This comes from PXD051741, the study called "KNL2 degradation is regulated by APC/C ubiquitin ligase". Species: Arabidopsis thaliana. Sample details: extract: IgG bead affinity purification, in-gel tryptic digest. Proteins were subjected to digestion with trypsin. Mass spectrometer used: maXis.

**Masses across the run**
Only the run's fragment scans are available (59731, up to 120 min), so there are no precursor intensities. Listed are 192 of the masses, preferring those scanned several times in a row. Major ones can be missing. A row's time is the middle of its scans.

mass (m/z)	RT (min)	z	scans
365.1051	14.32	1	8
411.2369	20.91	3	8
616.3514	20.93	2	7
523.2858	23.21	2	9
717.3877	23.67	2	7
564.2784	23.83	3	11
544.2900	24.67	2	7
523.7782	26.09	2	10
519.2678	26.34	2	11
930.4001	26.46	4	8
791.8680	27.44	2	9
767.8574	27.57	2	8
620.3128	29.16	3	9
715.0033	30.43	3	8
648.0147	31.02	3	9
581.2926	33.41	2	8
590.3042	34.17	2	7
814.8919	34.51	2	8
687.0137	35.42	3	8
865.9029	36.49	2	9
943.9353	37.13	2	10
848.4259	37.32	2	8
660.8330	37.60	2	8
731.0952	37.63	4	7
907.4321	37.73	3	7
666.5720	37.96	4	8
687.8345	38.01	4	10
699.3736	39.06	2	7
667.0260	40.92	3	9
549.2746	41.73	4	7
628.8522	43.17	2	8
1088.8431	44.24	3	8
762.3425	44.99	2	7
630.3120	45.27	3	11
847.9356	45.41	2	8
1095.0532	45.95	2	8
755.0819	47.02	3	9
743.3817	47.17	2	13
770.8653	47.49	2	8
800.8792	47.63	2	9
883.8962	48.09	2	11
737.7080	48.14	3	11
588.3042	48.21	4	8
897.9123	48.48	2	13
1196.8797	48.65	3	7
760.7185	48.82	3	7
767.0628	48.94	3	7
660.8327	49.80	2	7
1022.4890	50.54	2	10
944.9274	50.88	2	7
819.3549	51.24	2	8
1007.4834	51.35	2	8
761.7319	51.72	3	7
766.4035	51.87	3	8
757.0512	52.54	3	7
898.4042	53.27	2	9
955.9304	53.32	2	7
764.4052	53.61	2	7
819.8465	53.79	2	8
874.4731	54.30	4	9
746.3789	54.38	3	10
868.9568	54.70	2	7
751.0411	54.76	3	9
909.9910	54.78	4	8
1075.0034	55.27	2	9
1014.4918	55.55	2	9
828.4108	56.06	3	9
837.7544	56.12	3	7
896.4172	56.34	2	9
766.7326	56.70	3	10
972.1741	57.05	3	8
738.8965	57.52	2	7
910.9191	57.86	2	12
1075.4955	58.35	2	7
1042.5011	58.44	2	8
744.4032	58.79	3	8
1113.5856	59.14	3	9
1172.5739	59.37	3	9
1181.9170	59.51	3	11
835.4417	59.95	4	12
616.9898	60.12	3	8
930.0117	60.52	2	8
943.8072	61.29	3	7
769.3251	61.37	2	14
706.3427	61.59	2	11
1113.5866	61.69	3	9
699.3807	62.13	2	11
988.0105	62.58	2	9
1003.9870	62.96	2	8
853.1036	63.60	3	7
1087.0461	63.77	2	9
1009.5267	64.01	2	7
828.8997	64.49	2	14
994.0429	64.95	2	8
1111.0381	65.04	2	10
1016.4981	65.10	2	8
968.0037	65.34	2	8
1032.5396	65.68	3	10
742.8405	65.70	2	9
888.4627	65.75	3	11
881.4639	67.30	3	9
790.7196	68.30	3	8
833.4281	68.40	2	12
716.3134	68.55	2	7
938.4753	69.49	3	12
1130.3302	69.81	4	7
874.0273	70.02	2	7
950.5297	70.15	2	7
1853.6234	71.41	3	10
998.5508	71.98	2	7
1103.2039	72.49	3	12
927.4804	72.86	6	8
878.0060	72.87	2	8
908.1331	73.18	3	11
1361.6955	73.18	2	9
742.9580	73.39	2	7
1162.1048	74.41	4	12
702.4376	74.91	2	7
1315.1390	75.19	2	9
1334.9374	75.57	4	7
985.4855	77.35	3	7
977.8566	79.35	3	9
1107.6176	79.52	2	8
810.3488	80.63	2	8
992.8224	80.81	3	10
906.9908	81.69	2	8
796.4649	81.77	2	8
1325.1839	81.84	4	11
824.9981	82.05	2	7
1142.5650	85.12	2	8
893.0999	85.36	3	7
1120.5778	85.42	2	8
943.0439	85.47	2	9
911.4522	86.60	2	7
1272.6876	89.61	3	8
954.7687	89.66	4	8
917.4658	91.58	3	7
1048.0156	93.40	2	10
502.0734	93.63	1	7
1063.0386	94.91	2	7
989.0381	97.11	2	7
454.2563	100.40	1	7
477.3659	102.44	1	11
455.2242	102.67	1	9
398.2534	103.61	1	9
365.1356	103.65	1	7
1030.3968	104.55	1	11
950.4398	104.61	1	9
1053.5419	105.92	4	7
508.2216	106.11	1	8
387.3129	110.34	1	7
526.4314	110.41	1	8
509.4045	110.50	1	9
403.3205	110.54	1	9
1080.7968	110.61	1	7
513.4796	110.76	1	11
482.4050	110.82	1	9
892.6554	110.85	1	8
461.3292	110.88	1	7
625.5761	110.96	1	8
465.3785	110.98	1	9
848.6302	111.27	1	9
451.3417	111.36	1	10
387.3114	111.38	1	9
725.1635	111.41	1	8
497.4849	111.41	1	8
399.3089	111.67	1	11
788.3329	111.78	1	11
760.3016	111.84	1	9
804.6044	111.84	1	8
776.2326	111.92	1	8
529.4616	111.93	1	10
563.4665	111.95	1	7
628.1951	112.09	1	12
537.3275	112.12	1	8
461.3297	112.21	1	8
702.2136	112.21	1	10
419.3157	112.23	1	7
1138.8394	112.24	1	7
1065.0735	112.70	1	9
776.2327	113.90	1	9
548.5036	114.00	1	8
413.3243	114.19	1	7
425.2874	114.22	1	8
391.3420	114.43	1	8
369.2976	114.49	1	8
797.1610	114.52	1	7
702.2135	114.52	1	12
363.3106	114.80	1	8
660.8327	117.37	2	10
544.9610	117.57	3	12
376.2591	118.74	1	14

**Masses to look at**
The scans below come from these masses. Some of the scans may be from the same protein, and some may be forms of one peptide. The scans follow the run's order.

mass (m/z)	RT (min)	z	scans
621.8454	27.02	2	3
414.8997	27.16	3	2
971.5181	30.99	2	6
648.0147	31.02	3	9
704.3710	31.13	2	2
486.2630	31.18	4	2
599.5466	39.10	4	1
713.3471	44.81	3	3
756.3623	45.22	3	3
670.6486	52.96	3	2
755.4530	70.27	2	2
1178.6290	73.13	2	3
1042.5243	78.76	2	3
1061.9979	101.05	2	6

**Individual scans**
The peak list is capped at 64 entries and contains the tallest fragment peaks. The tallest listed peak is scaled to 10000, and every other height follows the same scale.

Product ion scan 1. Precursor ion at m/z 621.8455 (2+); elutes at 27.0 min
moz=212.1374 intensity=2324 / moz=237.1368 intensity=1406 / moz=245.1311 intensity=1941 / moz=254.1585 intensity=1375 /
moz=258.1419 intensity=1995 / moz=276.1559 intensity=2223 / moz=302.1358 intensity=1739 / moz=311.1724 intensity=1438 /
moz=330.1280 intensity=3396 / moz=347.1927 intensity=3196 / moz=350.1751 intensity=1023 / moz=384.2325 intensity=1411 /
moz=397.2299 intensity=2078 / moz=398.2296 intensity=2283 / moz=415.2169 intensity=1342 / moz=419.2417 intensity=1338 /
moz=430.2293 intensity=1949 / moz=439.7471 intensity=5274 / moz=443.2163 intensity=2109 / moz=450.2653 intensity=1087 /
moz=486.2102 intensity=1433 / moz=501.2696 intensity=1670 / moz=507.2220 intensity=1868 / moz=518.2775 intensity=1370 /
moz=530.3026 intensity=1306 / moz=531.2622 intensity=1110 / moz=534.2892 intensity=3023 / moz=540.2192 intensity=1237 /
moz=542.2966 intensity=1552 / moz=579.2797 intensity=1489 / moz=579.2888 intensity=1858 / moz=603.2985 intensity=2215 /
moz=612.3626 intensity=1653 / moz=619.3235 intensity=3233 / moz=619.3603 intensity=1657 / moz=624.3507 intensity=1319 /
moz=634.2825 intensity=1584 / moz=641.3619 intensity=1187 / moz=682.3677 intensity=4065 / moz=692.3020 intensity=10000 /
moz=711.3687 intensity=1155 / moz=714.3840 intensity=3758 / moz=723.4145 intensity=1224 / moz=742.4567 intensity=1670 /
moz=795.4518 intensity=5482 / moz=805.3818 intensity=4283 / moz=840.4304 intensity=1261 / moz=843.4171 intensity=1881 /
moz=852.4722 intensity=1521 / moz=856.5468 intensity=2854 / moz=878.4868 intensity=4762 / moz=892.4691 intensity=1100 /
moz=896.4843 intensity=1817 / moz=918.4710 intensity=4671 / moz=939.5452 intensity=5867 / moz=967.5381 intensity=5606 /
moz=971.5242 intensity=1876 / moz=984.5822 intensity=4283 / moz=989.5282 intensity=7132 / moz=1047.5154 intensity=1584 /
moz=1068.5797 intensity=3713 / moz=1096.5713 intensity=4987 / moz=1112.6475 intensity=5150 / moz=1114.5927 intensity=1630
Marked peaks: 237.1368 (b2-NH3) | 254.1585 (b2) | 258.1419 (y2-H2O) | 276.1559 (y2) | 302.1358 (internal TAE) | 347.1927 (y3) | 398.2296 (b7++) | 415.2169 (internal LTAE) | 430.2293 (y4-H2O) | 439.7471 (b8-H2O++) | 518.2775 (b5-NH3) | 542.2966 (internal PPSFL) | 682.3677 (b6) | 795.4518 (b7) | 878.4868 (b8-H2O) | 892.4691 (y8) | 939.5452 (a9) | 967.5381 (b9) | 971.5242 (y9-H2O) | 989.5282 (y9) | 1068.5797 (a10) | 1096.5713 (b10)
Top candidate: PRPPSFLTAEK 99%

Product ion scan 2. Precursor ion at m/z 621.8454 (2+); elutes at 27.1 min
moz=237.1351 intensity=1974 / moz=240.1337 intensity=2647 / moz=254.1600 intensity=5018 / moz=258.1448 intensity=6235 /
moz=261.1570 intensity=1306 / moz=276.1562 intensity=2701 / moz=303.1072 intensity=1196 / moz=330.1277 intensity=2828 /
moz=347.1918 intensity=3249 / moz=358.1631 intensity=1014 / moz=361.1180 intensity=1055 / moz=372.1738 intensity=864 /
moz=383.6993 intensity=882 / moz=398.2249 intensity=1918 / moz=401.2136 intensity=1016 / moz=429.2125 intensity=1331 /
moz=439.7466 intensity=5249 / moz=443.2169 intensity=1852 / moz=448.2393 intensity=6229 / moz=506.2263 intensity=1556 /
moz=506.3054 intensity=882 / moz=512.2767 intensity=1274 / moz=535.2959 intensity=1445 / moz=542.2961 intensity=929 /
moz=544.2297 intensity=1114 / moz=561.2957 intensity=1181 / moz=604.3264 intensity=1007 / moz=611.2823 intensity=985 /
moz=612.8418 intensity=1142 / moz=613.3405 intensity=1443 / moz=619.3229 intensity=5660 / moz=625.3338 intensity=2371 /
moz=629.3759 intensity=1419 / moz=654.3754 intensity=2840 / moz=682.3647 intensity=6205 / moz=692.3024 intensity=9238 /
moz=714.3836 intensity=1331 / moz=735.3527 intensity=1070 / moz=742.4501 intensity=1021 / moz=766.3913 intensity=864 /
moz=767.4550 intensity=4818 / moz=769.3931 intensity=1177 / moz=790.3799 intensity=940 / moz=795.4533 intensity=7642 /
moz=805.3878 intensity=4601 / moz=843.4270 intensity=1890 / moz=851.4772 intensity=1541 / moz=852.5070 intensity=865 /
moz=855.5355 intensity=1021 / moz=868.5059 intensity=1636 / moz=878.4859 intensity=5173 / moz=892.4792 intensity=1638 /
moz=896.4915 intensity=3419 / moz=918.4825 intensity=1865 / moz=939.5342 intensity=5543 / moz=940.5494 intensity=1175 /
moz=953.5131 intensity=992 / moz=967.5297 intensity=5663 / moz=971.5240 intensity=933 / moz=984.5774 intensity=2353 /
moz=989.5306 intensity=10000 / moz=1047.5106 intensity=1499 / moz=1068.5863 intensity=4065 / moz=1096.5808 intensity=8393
Same precursor as scan 1 and at about the same time. Recurring here: scan 1's b7, b7++, b9, b10, y2, y3, y8 and y9.
Marked peaks: 237.1351 (b2-NH3) | 254.1600 (b2) | 258.1448 (y2-H2O) | 261.1570 (internal FL) | 276.1562 (y2) | 347.1918 (y3) | 398.2249 (b7++) | 429.2125 (internal PPSF) | 439.7466 (b8-H2O++) | 448.2393 (y4) | 535.2959 (b5) | 542.2961 (internal PPSFL) | 612.8418 (precursor-H2O++) | 613.3405 (precursor-NH3++) | 654.3754 (a6) | 682.3647 (b6) | 767.4550 (a7) | 795.4533 (b7) | 868.5059 (a8) | 878.4859 (b8-H2O) | 892.4792 (y8) | 896.4915 (b8) | 939.5342 (a9) | 967.5297 (b9) | 971.5240 (y9-H2O) | 989.5306 (y9) | 1068.5863 (a10) | 1096.5808 (b10)
Top candidate: PRPPSFLTAEK 99%

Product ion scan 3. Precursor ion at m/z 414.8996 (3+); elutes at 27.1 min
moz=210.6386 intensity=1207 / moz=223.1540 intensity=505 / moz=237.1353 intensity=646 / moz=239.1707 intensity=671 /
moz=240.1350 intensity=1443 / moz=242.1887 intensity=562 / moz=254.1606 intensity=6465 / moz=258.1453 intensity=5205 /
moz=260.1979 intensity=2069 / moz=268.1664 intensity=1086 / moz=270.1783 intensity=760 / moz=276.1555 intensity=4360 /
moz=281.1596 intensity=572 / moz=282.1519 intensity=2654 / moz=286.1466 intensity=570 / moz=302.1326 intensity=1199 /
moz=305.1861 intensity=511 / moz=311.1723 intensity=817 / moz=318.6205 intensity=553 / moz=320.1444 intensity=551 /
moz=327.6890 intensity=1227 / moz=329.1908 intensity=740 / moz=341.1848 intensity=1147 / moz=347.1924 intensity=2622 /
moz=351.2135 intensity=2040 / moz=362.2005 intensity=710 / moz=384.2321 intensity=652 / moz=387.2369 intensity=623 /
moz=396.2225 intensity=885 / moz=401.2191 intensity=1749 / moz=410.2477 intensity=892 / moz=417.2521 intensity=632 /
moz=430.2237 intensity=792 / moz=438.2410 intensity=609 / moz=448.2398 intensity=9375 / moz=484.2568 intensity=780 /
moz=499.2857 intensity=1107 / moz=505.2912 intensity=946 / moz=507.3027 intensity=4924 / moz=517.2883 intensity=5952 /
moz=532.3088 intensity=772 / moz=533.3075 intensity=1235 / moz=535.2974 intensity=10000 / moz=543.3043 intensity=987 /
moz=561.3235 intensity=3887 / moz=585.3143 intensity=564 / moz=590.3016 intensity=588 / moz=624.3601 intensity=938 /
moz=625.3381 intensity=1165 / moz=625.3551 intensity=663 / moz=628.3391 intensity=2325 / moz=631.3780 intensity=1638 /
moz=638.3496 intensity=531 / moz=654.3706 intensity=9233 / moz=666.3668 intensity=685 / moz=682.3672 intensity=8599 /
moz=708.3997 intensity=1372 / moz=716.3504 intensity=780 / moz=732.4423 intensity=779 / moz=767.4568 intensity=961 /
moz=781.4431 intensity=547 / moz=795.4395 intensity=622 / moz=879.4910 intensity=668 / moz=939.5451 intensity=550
Same neutral mass as scan 1, at another charge and at about the same time. Recurring here: that scan's b2, b6, y2 and y3.
Marked peaks: 237.1353 (b2-NH3) | 254.1606 (b2) | 258.1453 (y2-H2O) | 276.1555 (y2) | 302.1326 (internal TAE) | 347.1924 (y3) | 351.2135 (b3) | 448.2398 (y4) | 507.3027 (a5) | 517.2883 (b5-H2O) | 535.2974 (b5) | 561.3235 (y5) | 654.3706 (a6) | 682.3672 (b6)
Top candidate: PRPPSFLTAEK 99%

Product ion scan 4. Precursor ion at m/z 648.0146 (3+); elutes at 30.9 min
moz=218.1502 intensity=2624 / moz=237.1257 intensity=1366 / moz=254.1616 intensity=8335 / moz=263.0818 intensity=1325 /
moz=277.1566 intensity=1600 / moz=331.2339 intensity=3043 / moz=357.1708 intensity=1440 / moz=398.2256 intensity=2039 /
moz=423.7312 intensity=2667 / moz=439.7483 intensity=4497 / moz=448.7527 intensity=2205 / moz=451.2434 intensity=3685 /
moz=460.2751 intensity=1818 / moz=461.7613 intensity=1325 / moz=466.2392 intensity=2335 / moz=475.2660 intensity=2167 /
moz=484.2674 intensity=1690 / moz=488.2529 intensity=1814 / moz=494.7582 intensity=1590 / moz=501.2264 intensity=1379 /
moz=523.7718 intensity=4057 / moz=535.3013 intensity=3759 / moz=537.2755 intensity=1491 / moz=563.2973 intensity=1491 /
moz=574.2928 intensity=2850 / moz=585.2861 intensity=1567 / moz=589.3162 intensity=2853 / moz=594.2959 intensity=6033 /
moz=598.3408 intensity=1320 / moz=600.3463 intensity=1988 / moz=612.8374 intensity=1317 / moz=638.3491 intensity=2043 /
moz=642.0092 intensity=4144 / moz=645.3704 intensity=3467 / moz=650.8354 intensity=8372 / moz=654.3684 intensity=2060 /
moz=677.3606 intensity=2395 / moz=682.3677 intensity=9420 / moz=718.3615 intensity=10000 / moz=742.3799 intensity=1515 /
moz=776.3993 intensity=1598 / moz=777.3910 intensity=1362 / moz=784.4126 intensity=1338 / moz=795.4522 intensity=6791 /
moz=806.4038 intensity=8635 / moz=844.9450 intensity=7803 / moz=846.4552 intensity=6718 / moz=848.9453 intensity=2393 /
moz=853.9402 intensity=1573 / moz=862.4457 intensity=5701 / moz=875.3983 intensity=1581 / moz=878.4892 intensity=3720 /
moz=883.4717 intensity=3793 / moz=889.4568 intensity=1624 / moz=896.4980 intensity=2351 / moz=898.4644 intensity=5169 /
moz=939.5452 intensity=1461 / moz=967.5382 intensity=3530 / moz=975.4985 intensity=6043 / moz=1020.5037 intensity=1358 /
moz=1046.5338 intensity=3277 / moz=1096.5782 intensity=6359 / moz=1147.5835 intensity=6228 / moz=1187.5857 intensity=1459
Compared with scan 3, the neutral mass is about 699.34 Da heavier. The peaks in common include that scan's b2, b5 and b6. Shifted by that mass: scan 3's y2 to 975.4985 (y8 here), y3 to 1046.5338 (y9 here), y4 to 1147.5835 (y10 here).
Marked peaks: 218.1502 (y2) | 254.1616 (b2) | 331.2339 (y3) | 398.2256 (b7++) | 423.7312 (y7++) | 439.7483 (b8-H2O++) | 448.7527 (b8++) | 460.2751 (y4) | 475.2660 (b9-H2O++) | 484.2674 (b9++) | 488.2529 (y8++) | 523.7718 (y9++) | 535.3013 (b5) | 574.2928 (y10++) | 589.3162 (y5) | 612.8374 (b11++) | 642.0092 (precursor-H2O+++) | 654.3684 (a6) | 677.3606 (b12++) | 682.3677 (b6) | 718.3615 (y6) | 795.4522 (b7) | 806.4038 (b14++) | 844.9450 (y15++) | 846.4552 (y7) | 853.9402 (b15-H2O++) | 878.4892 (b8-H2O) | 889.4568 (b16-H2O++) | 896.4980 (b8) | 898.4644 (b16++) | 939.5452 (a9) | 967.5382 (b9) | 975.4985 (y8) | 1046.5338 (y9) | 1096.5782 (b10) | 1147.5835 (y10)
Top candidate: PRPPSFLTAEKEEEIAK 99%

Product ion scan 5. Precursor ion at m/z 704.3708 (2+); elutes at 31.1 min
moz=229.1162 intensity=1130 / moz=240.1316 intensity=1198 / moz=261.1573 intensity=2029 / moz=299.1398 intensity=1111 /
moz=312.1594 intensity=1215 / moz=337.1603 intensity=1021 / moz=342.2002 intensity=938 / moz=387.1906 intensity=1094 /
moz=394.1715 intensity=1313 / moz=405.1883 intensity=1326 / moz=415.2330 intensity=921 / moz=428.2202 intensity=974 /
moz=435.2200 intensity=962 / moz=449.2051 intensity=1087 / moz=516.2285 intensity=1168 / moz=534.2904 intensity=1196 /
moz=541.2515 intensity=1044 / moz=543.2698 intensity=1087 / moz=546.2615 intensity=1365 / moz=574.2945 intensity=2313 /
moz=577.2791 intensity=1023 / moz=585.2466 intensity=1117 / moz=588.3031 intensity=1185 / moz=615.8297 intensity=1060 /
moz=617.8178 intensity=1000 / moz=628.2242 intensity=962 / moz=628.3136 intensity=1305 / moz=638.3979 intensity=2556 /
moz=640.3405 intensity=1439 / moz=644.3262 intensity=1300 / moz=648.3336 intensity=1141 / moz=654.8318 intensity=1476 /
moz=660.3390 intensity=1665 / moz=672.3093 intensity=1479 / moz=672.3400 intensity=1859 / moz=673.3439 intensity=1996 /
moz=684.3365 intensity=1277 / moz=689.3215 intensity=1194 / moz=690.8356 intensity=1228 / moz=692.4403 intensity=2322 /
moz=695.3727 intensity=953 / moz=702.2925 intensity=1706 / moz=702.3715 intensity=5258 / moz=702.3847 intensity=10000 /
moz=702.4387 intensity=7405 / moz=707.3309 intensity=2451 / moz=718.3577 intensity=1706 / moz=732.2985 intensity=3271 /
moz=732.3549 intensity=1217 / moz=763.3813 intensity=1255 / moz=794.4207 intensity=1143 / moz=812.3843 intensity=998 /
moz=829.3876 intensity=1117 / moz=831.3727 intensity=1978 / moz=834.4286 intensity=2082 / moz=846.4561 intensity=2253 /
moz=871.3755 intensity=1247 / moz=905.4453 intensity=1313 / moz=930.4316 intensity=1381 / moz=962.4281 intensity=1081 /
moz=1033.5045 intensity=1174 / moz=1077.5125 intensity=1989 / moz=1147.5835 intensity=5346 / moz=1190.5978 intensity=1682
Relative to scan 4, the neutral mass is about 534.29 Da lighter. Recurring here: scan 4's y6, y7, y10 and y10++. Moved by the same mass: that scan's b7 to 261.1573 (b2 here).
Marked peaks: 261.1573 (b2) | 415.2330 (b4-H2O) | 574.2945 (y10++) | 673.3439 (b6-NH3) | 695.3727 (precursor-H2O++) | 718.3577 (y6) | 846.4561 (y7) | 1077.5125 (b9) | 1147.5835 (y10) | 1190.5978 (b10)
Top candidate: FLTAEKEEEIAK 75%

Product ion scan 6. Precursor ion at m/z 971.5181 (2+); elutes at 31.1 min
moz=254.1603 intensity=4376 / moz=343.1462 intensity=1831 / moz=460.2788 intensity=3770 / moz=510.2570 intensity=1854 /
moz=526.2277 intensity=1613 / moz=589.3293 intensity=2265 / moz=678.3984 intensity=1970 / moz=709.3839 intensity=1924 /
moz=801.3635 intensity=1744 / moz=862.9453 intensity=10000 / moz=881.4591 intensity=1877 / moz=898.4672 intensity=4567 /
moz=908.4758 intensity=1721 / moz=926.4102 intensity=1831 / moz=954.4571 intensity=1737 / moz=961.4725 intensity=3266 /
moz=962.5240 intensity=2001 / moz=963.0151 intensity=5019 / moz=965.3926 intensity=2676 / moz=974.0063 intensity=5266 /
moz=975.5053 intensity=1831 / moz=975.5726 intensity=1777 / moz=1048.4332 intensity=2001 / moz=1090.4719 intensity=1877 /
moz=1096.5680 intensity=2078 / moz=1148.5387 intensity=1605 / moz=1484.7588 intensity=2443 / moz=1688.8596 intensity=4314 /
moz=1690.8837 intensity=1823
Same neutral mass as scan 4, in a different charge state and at about the same time. The peaks in common include scan 4's b2, b10, b16++, y4, y5 and y8.
Marked peaks: 254.1603 (b2) | 460.2788 (y4) | 589.3293 (y5) | 862.9453 (b15++) | 898.4672 (b16++) | 962.5240 (precursor-H2O++) | 963.0151 (precursor-NH3++) | 975.5053 (y8) | 1096.5680 (b10) | 1688.8596 (y15)
Top candidate: PRPPSFLTAEKEEEIAK 90%

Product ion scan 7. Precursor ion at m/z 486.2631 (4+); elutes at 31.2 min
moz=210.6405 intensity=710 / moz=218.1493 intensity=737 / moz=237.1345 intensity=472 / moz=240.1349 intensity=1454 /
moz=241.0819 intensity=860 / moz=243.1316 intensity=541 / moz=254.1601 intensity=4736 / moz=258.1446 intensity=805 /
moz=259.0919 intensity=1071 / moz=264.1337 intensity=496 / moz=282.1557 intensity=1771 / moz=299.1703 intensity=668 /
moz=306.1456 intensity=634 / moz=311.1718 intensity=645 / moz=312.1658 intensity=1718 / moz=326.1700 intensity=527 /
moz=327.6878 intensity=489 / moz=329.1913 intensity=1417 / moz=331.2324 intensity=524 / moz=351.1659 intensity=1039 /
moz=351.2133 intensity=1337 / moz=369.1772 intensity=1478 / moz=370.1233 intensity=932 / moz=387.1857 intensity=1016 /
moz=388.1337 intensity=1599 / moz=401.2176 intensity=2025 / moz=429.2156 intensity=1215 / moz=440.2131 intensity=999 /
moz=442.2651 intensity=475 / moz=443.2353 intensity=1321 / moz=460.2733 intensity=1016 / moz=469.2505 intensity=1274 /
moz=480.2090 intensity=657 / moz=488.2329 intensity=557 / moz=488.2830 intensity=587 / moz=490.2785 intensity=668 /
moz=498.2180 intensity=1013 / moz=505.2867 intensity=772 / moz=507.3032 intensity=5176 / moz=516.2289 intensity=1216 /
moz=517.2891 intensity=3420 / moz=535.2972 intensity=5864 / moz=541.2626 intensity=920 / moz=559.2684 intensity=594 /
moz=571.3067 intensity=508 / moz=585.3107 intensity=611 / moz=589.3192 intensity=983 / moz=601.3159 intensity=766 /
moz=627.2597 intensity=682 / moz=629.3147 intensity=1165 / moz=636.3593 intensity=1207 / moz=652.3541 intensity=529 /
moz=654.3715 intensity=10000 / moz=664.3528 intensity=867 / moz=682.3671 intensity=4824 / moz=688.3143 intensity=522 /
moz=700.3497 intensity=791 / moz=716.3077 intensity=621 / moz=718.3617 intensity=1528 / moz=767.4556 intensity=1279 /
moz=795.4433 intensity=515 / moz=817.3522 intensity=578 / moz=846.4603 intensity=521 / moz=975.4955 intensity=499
The same neutral mass as scan 4, in a different charge state and at about the same time. Shared peaks include scan 4's b7, y2, y3, y4, y5, y6, y7 and y8.
Marked peaks: 218.1493 (y2) | 237.1345 (b2-NH3) | 254.1601 (b2) | 331.2324 (y3) | 351.1659 (y6-NH3++) | 351.2133 (b3) | 369.1772 (internal EKE-H2O) | 370.1233 (internal EEE-H2O) | 387.1857 (internal EKE) | 388.1337 (internal EEE) | 442.2651 (y4-H2O) | 460.2733 (y4) | 507.3032 (a5) | 516.2289 (internal EKEE) | 517.2891 (b5-H2O) | 535.2972 (b5) | 571.3067 (y5-H2O) | 589.3192 (y5) | 654.3715 (a6) | 664.3528 (b6-H2O) | 682.3671 (b6) | 700.3497 (y6-H2O) | 718.3617 (y6) | 767.4556 (a7) | 795.4433 (b7) | 846.4603 (y7) | 975.4955 (y8)
Top candidate: PRPPSFLTAEKEEEIAK 99%

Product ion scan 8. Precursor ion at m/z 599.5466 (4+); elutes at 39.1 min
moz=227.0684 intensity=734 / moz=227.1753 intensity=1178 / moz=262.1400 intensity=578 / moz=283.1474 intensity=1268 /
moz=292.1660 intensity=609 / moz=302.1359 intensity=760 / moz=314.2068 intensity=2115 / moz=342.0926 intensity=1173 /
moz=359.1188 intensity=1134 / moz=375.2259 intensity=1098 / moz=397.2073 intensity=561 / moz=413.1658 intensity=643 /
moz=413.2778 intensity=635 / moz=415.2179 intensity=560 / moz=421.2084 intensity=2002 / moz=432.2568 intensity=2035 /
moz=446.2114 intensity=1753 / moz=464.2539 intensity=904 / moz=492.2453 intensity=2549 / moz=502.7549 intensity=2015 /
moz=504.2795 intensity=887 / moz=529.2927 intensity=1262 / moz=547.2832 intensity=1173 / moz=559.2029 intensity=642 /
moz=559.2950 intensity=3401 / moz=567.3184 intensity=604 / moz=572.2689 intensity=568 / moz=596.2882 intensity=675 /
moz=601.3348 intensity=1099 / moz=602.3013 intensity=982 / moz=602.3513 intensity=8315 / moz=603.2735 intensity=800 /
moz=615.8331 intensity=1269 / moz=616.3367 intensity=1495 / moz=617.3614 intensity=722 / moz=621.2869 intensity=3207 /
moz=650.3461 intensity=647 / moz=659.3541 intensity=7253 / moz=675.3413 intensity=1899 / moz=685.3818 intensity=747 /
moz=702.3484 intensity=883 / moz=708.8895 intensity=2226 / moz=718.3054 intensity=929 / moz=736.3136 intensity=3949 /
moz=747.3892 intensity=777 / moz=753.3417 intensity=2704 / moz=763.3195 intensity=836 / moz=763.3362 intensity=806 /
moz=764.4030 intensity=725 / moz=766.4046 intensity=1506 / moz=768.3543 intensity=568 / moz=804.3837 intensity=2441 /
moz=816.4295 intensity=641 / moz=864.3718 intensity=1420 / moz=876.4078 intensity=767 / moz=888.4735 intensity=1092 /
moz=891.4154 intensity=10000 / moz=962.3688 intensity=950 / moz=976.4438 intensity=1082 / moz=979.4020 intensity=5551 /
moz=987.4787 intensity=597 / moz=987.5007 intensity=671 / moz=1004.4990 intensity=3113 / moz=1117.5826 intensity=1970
Marked peaks: 227.1753 (internal LL) | 292.1660 (b2) | 302.1359 (internal DVS) | 314.2068 (internal SLL) | 359.1188 (internal DQD) | 413.2778 (internal VSLL) | 415.2179 (internal DVSL) | 421.2084 (b3) | 432.2568 (y3) | 446.2114 (y7++) | 492.2453 (b4) | 502.7549 (y8++) | 547.2832 (y4) | 559.2950 (y9++) | 603.2735 (b5-H2O) | 615.8331 (y10++) | 616.3367 (y10++ 13C) | 621.2869 (b5) | 650.3461 (y11-H2O++) | 659.3541 (y11++) | 675.3413 (y5) | 708.8895 (y12++) | 718.3054 (b6-H2O) | 736.3136 (b6) | 766.4046 (y13++) | 804.3837 (y6) | 864.3718 (b7) | 891.4154 (y7) | 962.3688 (b8-NH3) | 979.4020 (b8) | 987.4787 (y8-NH3) | 1004.4990 (y8) | 1117.5826 (y9)
Top candidate: KYEAEDQDVSLLLSEQDREK 99%

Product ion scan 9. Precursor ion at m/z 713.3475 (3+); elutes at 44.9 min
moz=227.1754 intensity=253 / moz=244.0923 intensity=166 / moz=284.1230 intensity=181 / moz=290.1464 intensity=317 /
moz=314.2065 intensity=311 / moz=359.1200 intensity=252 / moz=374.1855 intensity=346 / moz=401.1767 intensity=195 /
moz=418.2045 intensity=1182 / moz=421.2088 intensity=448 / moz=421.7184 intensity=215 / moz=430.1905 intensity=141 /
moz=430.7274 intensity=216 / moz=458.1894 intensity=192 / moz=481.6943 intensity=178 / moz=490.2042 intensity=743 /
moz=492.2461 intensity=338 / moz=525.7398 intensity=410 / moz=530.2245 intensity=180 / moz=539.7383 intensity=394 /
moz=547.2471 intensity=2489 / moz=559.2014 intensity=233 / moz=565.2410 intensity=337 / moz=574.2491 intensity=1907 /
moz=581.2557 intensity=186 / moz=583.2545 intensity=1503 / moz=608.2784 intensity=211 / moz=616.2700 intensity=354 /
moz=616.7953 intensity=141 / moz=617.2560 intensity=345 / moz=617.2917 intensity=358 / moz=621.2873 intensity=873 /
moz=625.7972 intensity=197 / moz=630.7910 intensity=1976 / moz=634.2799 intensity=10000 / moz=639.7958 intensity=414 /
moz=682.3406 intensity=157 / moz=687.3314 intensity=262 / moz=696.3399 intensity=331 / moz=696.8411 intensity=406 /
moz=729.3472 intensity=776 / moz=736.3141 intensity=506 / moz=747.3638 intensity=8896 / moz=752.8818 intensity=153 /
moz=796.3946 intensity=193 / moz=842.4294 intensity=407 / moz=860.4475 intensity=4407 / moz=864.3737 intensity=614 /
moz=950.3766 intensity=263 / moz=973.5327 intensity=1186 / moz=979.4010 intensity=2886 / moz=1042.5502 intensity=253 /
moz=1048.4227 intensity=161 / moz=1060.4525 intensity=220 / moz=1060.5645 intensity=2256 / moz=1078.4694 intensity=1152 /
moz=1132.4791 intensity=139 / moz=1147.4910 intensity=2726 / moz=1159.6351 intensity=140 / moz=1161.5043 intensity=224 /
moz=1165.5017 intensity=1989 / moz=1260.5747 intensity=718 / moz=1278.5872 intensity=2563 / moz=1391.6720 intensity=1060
Compared with scan 8, the neutral mass is about 257.14 Da lighter. Recurring here: scan 8's b3, b4, b5, b6, b7 and b8. Shifted by that mass: scan 8's y4 to 290.1464 (y2 here), y5 to 418.2045 (y3 here), y6 to 547.2471 (y4 here), y7 to 634.2799 (y5 here), y8 to 747.3638 (y6 here).
Marked peaks: 227.1754 (internal LL) | 244.0923 (internal DQ) | 290.1464 (y2) | 314.2065 (internal SLL) | 359.1200 (internal DQD) | 374.1855 (y6++) | 401.1767 (y3-NH3) | 418.2045 (y3) | 421.2088 (b3) | 421.7184 (y7-H2O++) | 430.1905 (internal QDVS) | 430.7274 (y7++) | 458.1894 (internal DQDV) | 481.6943 (b8-NH3++) | 490.2042 (b8++) | 492.2461 (b4) | 530.2245 (y4-NH3) | 539.7383 (b9++) | 547.2471 (y4) | 574.2491 (b10-H2O++) | 583.2545 (b10++) | 616.2700 (y5-H2O) | 617.2560 (y5-NH3) | 621.2873 (b5) | 630.7910 (b11-H2O++) | 634.2799 (y5) | 639.7958 (b11++) | 687.3314 (b12-H2O++) | 696.3399 (b12++) | 696.8411 (b12++ 13C) | 729.3472 (y6-H2O) | 736.3141 (b6) | 747.3638 (y6) | 752.8818 (b13++) | 796.3946 (b14++) | 842.4294 (y7-H2O) | 860.4475 (y7) | 864.3737 (b7) | 973.5327 (y8) | 979.4010 (b8) | 1042.5502 (y9-H2O) | 1060.4525 (b9-H2O) | 1060.5645 (y9) | 1078.4694 (b9) | 1147.4910 (b10-H2O) | 1159.6351 (y10) | 1165.5017 (b10) | 1260.5747 (b11-H2O) | 1278.5872 (b11) | 1391.6720 (b12)
Top candidate: KYEAEDQDVSLLLSEQDR 99%

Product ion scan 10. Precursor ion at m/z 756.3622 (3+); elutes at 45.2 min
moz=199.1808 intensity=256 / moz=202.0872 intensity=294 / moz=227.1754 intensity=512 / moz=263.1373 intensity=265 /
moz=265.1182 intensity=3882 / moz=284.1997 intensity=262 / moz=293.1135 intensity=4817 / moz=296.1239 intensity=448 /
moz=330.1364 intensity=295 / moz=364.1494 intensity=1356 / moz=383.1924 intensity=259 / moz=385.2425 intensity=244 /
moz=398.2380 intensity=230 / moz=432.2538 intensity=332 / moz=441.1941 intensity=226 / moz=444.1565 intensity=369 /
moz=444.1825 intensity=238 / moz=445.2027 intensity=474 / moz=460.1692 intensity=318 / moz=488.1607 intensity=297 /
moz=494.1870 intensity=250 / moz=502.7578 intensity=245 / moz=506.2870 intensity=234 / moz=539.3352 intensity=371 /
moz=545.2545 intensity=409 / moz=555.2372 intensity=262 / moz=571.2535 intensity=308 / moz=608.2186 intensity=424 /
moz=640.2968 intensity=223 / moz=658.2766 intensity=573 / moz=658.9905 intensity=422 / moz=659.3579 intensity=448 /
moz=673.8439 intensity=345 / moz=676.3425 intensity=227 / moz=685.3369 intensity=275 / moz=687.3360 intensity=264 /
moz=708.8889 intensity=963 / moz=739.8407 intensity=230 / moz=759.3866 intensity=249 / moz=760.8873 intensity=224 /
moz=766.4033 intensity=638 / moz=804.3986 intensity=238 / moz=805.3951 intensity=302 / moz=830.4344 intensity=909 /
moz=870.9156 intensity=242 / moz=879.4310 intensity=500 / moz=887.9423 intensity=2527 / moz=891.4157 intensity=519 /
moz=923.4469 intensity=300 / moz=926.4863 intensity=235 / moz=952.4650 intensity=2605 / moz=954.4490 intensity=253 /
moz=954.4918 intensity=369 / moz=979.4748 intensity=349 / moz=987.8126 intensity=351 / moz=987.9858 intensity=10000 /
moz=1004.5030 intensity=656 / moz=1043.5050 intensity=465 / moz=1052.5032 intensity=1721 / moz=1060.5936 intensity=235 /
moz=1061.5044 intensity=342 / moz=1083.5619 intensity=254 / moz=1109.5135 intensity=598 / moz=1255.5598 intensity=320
Compared with scan 8, the neutral mass is about 128.09 Da lighter. The peaks in common include scan 8's y3, y6, y7, y8, y8++, y11++, y12++ and y13++. Moved by the same mass: that scan's b3 to 293.1135 (b2 here), b4 to 364.1494 (b3 here), b6 to 608.2186 (b5 here).
Marked peaks: 199.1808 (internal LL-CO) | 227.1754 (internal LL) | 265.1182 (a2) | 293.1135 (b2) | 364.1494 (b3) | 432.2538 (y3) | 460.1692 (internal SEQD) | 488.1607 (internal EDQD) | 502.7578 (y8++) | 608.2186 (b5) | 658.9905 (y17+++) | 659.3579 (y11++) | 708.8889 (y12++) | 766.4033 (y13++) | 804.3986 (y6) | 830.4344 (y14++) | 879.4310 (y15-NH3++) | 887.9423 (y15++) | 891.4157 (y7) | 952.4650 (y16++) | 979.4748 (y17-NH3++) | 987.9858 (y17++) | 1004.5030 (y8) | 1043.5050 (y18-H2O++) | 1052.5032 (y18++)
Top candidate: YEAEDQDVSLLLSEQDREK 99%

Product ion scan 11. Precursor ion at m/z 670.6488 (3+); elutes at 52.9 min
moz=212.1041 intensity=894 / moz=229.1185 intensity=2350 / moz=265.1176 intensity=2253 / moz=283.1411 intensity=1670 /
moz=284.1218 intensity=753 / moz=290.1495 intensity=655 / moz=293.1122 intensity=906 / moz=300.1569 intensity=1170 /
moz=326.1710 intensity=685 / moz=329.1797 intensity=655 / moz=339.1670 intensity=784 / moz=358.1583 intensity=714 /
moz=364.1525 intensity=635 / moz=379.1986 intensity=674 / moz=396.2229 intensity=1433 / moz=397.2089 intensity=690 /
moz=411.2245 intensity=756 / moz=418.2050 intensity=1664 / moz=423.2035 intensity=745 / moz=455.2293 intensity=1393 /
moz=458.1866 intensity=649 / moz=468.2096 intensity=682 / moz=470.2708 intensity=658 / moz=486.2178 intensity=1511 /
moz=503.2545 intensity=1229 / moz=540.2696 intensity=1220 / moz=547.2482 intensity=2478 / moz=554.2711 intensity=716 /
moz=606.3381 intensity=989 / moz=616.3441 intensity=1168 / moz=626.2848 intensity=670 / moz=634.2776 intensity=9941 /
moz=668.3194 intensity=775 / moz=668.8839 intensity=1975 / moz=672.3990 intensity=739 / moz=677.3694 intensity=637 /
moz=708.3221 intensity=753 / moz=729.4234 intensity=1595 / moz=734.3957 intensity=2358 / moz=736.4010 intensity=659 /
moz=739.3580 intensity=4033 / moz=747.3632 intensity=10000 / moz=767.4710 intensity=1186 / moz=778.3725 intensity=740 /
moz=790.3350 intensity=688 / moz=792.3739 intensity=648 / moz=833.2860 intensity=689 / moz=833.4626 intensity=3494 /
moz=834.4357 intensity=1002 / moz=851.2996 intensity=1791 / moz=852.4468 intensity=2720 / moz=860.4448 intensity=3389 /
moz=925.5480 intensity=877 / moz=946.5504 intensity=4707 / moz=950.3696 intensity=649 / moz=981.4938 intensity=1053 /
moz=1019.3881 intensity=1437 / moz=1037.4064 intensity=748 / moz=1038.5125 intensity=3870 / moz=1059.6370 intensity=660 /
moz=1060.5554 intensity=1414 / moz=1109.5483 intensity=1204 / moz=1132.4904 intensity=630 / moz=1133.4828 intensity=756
Against scan 9, this peptide measures about 128.10 Da lighter. The peaks in common include that scan's y2, y3, y4, y5, y6, y7 and y9. Shifted by that mass: that scan's b3 to 293.1122 (b2 here), b4 to 364.1525 (b3 here), b8 to 851.2996 (b7 here), b9 to 950.3696 (b8 here), b10 to 1037.4064 (b9 here).
Marked peaks: 265.1176 (a2) | 290.1495 (y2) | 293.1122 (b2) | 364.1525 (b3) | 418.2050 (y3) | 458.1866 (internal DQDV) | 547.2482 (y4) | 634.2776 (y5) | 747.3632 (y6) | 833.2860 (b7-H2O) | 851.2996 (b7) | 860.4448 (y7) | 950.3696 (b8) | 1019.3881 (b9-H2O) | 1037.4064 (b9) | 1060.5554 (y9) | 1132.4904 (b10-H2O)
Top candidate: YEAEDQDVSLLLSEQDR 99%
Likely co-fragmented peptide: NPAIIVGAGLFNR (2+), giving 212.1041 (b2) | 283.1411 (b3) | 396.2229 (b4) | 606.3381 (y5) | 677.3694 (y6) | 734.3957 (y7) | 833.4626 (y8) | 946.5504 (y9) | 1059.6370 (y10)

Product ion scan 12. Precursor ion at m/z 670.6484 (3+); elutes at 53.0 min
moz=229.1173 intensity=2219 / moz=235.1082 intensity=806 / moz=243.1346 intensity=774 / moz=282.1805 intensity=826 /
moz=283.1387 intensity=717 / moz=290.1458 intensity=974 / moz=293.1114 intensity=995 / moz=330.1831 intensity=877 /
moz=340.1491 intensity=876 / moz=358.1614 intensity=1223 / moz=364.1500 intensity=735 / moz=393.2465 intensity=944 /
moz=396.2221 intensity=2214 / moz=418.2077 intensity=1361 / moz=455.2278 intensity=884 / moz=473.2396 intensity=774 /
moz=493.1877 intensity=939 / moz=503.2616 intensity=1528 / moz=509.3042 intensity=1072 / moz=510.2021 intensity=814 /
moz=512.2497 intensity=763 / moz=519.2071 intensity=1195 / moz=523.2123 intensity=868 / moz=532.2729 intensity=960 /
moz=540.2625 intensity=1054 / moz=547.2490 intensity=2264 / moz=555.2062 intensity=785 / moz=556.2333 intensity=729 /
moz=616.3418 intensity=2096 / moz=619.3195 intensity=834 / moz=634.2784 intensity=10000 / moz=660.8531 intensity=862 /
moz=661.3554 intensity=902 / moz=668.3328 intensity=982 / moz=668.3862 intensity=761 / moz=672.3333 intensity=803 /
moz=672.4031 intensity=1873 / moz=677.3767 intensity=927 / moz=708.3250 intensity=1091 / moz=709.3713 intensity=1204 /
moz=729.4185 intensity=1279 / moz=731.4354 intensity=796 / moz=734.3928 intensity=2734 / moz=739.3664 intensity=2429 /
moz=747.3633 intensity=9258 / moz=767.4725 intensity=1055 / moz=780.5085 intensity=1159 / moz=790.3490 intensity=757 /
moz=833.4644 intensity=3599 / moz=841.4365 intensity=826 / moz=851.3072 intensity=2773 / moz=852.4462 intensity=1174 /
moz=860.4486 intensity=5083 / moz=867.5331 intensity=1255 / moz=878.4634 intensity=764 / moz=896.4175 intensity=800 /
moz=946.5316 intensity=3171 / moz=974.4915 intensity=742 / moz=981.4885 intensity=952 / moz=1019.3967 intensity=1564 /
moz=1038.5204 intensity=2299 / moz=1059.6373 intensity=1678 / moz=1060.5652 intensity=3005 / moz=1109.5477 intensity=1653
Same precursor as scan 11 and at about the same time. Recurring here: that scan's b7, y2, y3, y4, y5, y6, y7 and y9.
Marked peaks: 290.1458 (y2) | 293.1114 (b2) | 364.1500 (b3) | 418.2077 (y3) | 493.1877 (b4) | 547.2490 (y4) | 634.2784 (y5) | 747.3633 (y6) | 851.3072 (b7) | 860.4486 (y7) | 1019.3967 (b9-H2O) | 1060.5652 (y9)
Top candidate: YEAEDQDVSLLLSEQDR 99%
Likely co-fragmented peptide: NPAIIVGAGLFNR (2+), giving 283.1387 (b3) | 396.2221 (b4) | 677.3767 (y6) | 734.3928 (y7) | 833.4644 (y8) | 1059.6373 (y10)

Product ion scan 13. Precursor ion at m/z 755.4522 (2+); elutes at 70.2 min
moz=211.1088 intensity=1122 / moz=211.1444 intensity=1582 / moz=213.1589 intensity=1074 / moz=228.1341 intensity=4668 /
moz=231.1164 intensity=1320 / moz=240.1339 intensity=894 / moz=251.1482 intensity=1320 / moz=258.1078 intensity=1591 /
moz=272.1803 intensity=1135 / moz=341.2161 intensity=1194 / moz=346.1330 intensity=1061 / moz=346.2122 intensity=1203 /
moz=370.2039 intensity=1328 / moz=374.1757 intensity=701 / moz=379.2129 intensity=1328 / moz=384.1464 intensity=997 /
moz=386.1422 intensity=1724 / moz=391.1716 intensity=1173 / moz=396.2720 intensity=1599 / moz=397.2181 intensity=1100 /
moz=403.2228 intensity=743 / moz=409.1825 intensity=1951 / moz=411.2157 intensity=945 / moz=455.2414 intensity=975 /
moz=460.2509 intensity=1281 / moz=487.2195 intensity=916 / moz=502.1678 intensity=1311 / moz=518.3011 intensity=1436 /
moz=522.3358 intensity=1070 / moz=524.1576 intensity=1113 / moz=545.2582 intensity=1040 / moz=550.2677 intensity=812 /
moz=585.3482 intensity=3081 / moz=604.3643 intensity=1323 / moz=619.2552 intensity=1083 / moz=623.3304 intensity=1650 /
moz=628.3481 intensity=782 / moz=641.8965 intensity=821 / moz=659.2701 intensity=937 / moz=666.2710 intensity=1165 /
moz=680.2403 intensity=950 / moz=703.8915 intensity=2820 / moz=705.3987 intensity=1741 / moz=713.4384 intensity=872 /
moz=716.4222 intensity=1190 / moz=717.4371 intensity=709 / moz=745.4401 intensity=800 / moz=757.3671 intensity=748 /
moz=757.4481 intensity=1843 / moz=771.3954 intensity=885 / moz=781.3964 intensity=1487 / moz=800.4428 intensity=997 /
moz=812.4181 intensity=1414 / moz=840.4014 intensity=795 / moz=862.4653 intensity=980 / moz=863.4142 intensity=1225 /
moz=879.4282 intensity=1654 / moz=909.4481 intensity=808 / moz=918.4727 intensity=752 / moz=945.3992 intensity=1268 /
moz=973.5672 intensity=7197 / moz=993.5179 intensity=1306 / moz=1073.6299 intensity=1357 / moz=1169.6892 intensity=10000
Marked peaks: 211.1088 (b2-NH3) | 228.1341 (b2) | 341.2161 (b3) | 403.2228 (y3) | 585.3482 (y11++) | 641.8965 (y12++) | 716.4222 (y6) | 973.5672 (y9) | 1169.6892 (y11)
Top candidate: INIPVGSLLSLVER 90%

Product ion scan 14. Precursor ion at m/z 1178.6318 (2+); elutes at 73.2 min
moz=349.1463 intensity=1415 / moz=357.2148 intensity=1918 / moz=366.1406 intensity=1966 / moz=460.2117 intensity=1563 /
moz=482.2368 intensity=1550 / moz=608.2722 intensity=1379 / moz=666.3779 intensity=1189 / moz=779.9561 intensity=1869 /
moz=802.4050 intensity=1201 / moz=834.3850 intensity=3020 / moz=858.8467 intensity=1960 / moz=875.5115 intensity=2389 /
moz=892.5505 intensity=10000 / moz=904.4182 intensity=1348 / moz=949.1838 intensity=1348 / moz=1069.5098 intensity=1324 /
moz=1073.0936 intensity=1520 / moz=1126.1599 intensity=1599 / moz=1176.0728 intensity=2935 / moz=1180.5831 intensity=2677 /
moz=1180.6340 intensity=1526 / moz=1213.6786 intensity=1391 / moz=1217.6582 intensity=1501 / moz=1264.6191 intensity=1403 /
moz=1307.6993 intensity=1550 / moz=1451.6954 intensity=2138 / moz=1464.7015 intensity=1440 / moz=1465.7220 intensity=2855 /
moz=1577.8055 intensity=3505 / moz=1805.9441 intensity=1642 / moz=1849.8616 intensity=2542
Marked peaks: 666.3779 (b6) | 834.3850 (y7) | 875.5115 (b8-NH3) | 892.5505 (b8) | 1464.7015 (y13) | 1577.8055 (y14)
Top candidate: NVPELIILPVYSALPSEMQSR 60%

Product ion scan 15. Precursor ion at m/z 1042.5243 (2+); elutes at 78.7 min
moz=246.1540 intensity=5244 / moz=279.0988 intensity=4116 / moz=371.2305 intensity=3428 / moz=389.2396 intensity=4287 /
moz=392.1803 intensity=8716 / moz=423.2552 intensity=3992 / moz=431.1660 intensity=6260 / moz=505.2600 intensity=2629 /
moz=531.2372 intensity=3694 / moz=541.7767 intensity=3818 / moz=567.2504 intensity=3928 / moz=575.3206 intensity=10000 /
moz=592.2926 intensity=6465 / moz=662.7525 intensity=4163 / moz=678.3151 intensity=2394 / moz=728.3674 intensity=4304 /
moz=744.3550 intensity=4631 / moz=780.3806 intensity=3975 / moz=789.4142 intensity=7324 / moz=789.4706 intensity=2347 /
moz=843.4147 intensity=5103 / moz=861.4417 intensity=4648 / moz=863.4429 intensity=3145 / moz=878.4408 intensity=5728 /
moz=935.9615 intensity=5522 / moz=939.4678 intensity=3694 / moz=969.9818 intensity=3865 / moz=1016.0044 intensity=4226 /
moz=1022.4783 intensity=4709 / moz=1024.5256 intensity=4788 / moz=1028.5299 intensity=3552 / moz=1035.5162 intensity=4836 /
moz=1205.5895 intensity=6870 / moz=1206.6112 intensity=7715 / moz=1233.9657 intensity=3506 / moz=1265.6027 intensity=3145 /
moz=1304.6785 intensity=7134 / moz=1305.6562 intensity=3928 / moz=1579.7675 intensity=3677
Marked peaks: 279.0988 (b2) | 371.2305 (y3-H2O) | 389.2396 (y3) | 392.1803 (b3) | 505.2600 (b4) | 575.3206 (y4) | 592.2926 (b5) | 780.3806 (b7) | 789.4142 (y6) | 861.4417 (b8-H2O) | 1205.5895 (y10) | 1304.6785 (y11) | 1579.7675 (y14)
Top candidate: DYLLSSTVSDTLDVWELK 99%

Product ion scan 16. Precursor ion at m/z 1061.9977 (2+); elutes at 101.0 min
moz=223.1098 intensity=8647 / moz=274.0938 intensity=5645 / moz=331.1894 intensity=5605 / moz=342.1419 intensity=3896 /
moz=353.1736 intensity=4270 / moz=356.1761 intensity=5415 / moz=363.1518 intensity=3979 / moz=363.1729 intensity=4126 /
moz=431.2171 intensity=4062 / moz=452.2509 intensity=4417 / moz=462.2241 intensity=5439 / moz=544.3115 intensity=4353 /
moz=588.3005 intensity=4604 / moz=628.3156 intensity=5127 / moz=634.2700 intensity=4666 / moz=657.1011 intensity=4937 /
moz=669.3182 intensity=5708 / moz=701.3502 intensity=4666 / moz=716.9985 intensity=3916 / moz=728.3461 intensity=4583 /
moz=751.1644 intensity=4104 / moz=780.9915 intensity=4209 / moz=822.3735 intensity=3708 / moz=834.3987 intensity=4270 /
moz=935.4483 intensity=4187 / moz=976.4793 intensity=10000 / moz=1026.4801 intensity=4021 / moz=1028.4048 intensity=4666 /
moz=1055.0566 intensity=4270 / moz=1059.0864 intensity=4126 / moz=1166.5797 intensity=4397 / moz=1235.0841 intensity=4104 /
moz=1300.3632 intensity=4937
Marked peaks: 363.1518 (y3) | 462.2241 (y4) | 634.2700 (b5)
Top candidate: EVEFEDLIDVTEEIVQES 60%

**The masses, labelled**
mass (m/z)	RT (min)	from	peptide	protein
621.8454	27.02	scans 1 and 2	PRPPSFLTAEK	TIF3B1
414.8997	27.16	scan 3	PRPPSFLTAEK	TIF3B1
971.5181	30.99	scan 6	PRPPSFLTAEKEEEIAK	TIF3B1
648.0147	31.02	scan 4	PRPPSFLTAEKEEEIAK	TIF3B1
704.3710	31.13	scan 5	FLTAEKEEEIAK (uncertain)	TIF3B1, if the peptide is right
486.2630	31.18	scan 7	PRPPSFLTAEKEEEIAK	TIF3B1
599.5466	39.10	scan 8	KYEAEDQDVSLLLSEQDREK	TIF3B1
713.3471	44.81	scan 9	KYEAEDQDVSLLLSEQDR	TIF3B1
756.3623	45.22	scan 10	YEAEDQDVSLLLSEQDREK	TIF3B1
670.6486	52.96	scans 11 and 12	YEAEDQDVSLLLSEQDR	TIF3B1
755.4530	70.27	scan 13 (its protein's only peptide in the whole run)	INIPVGSLLSLVER	F12P21.4 (rests on one peptide)
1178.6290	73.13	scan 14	NVPELIILPVYSALPSEMQSR (uncertain)	At3g26560, if the peptide is right
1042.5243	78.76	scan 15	DYLLSSTVSDTLDVWELK	UGGT
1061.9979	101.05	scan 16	EVEFEDLIDVTEEIVQES (uncertain)	TIF3B1, if the peptide is right

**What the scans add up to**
- Scans 1, 2, 3, 4, 6, 7, 8, 9, 10, 11 and 12: 6 peptides of Eukaryotic translation initiation factor 3 subunit B (TIF3B1, Q9C5Z1). These scans cover residues 606-622 and 630-649 of its 712 residues. Scans 5 and 16 may belong here too.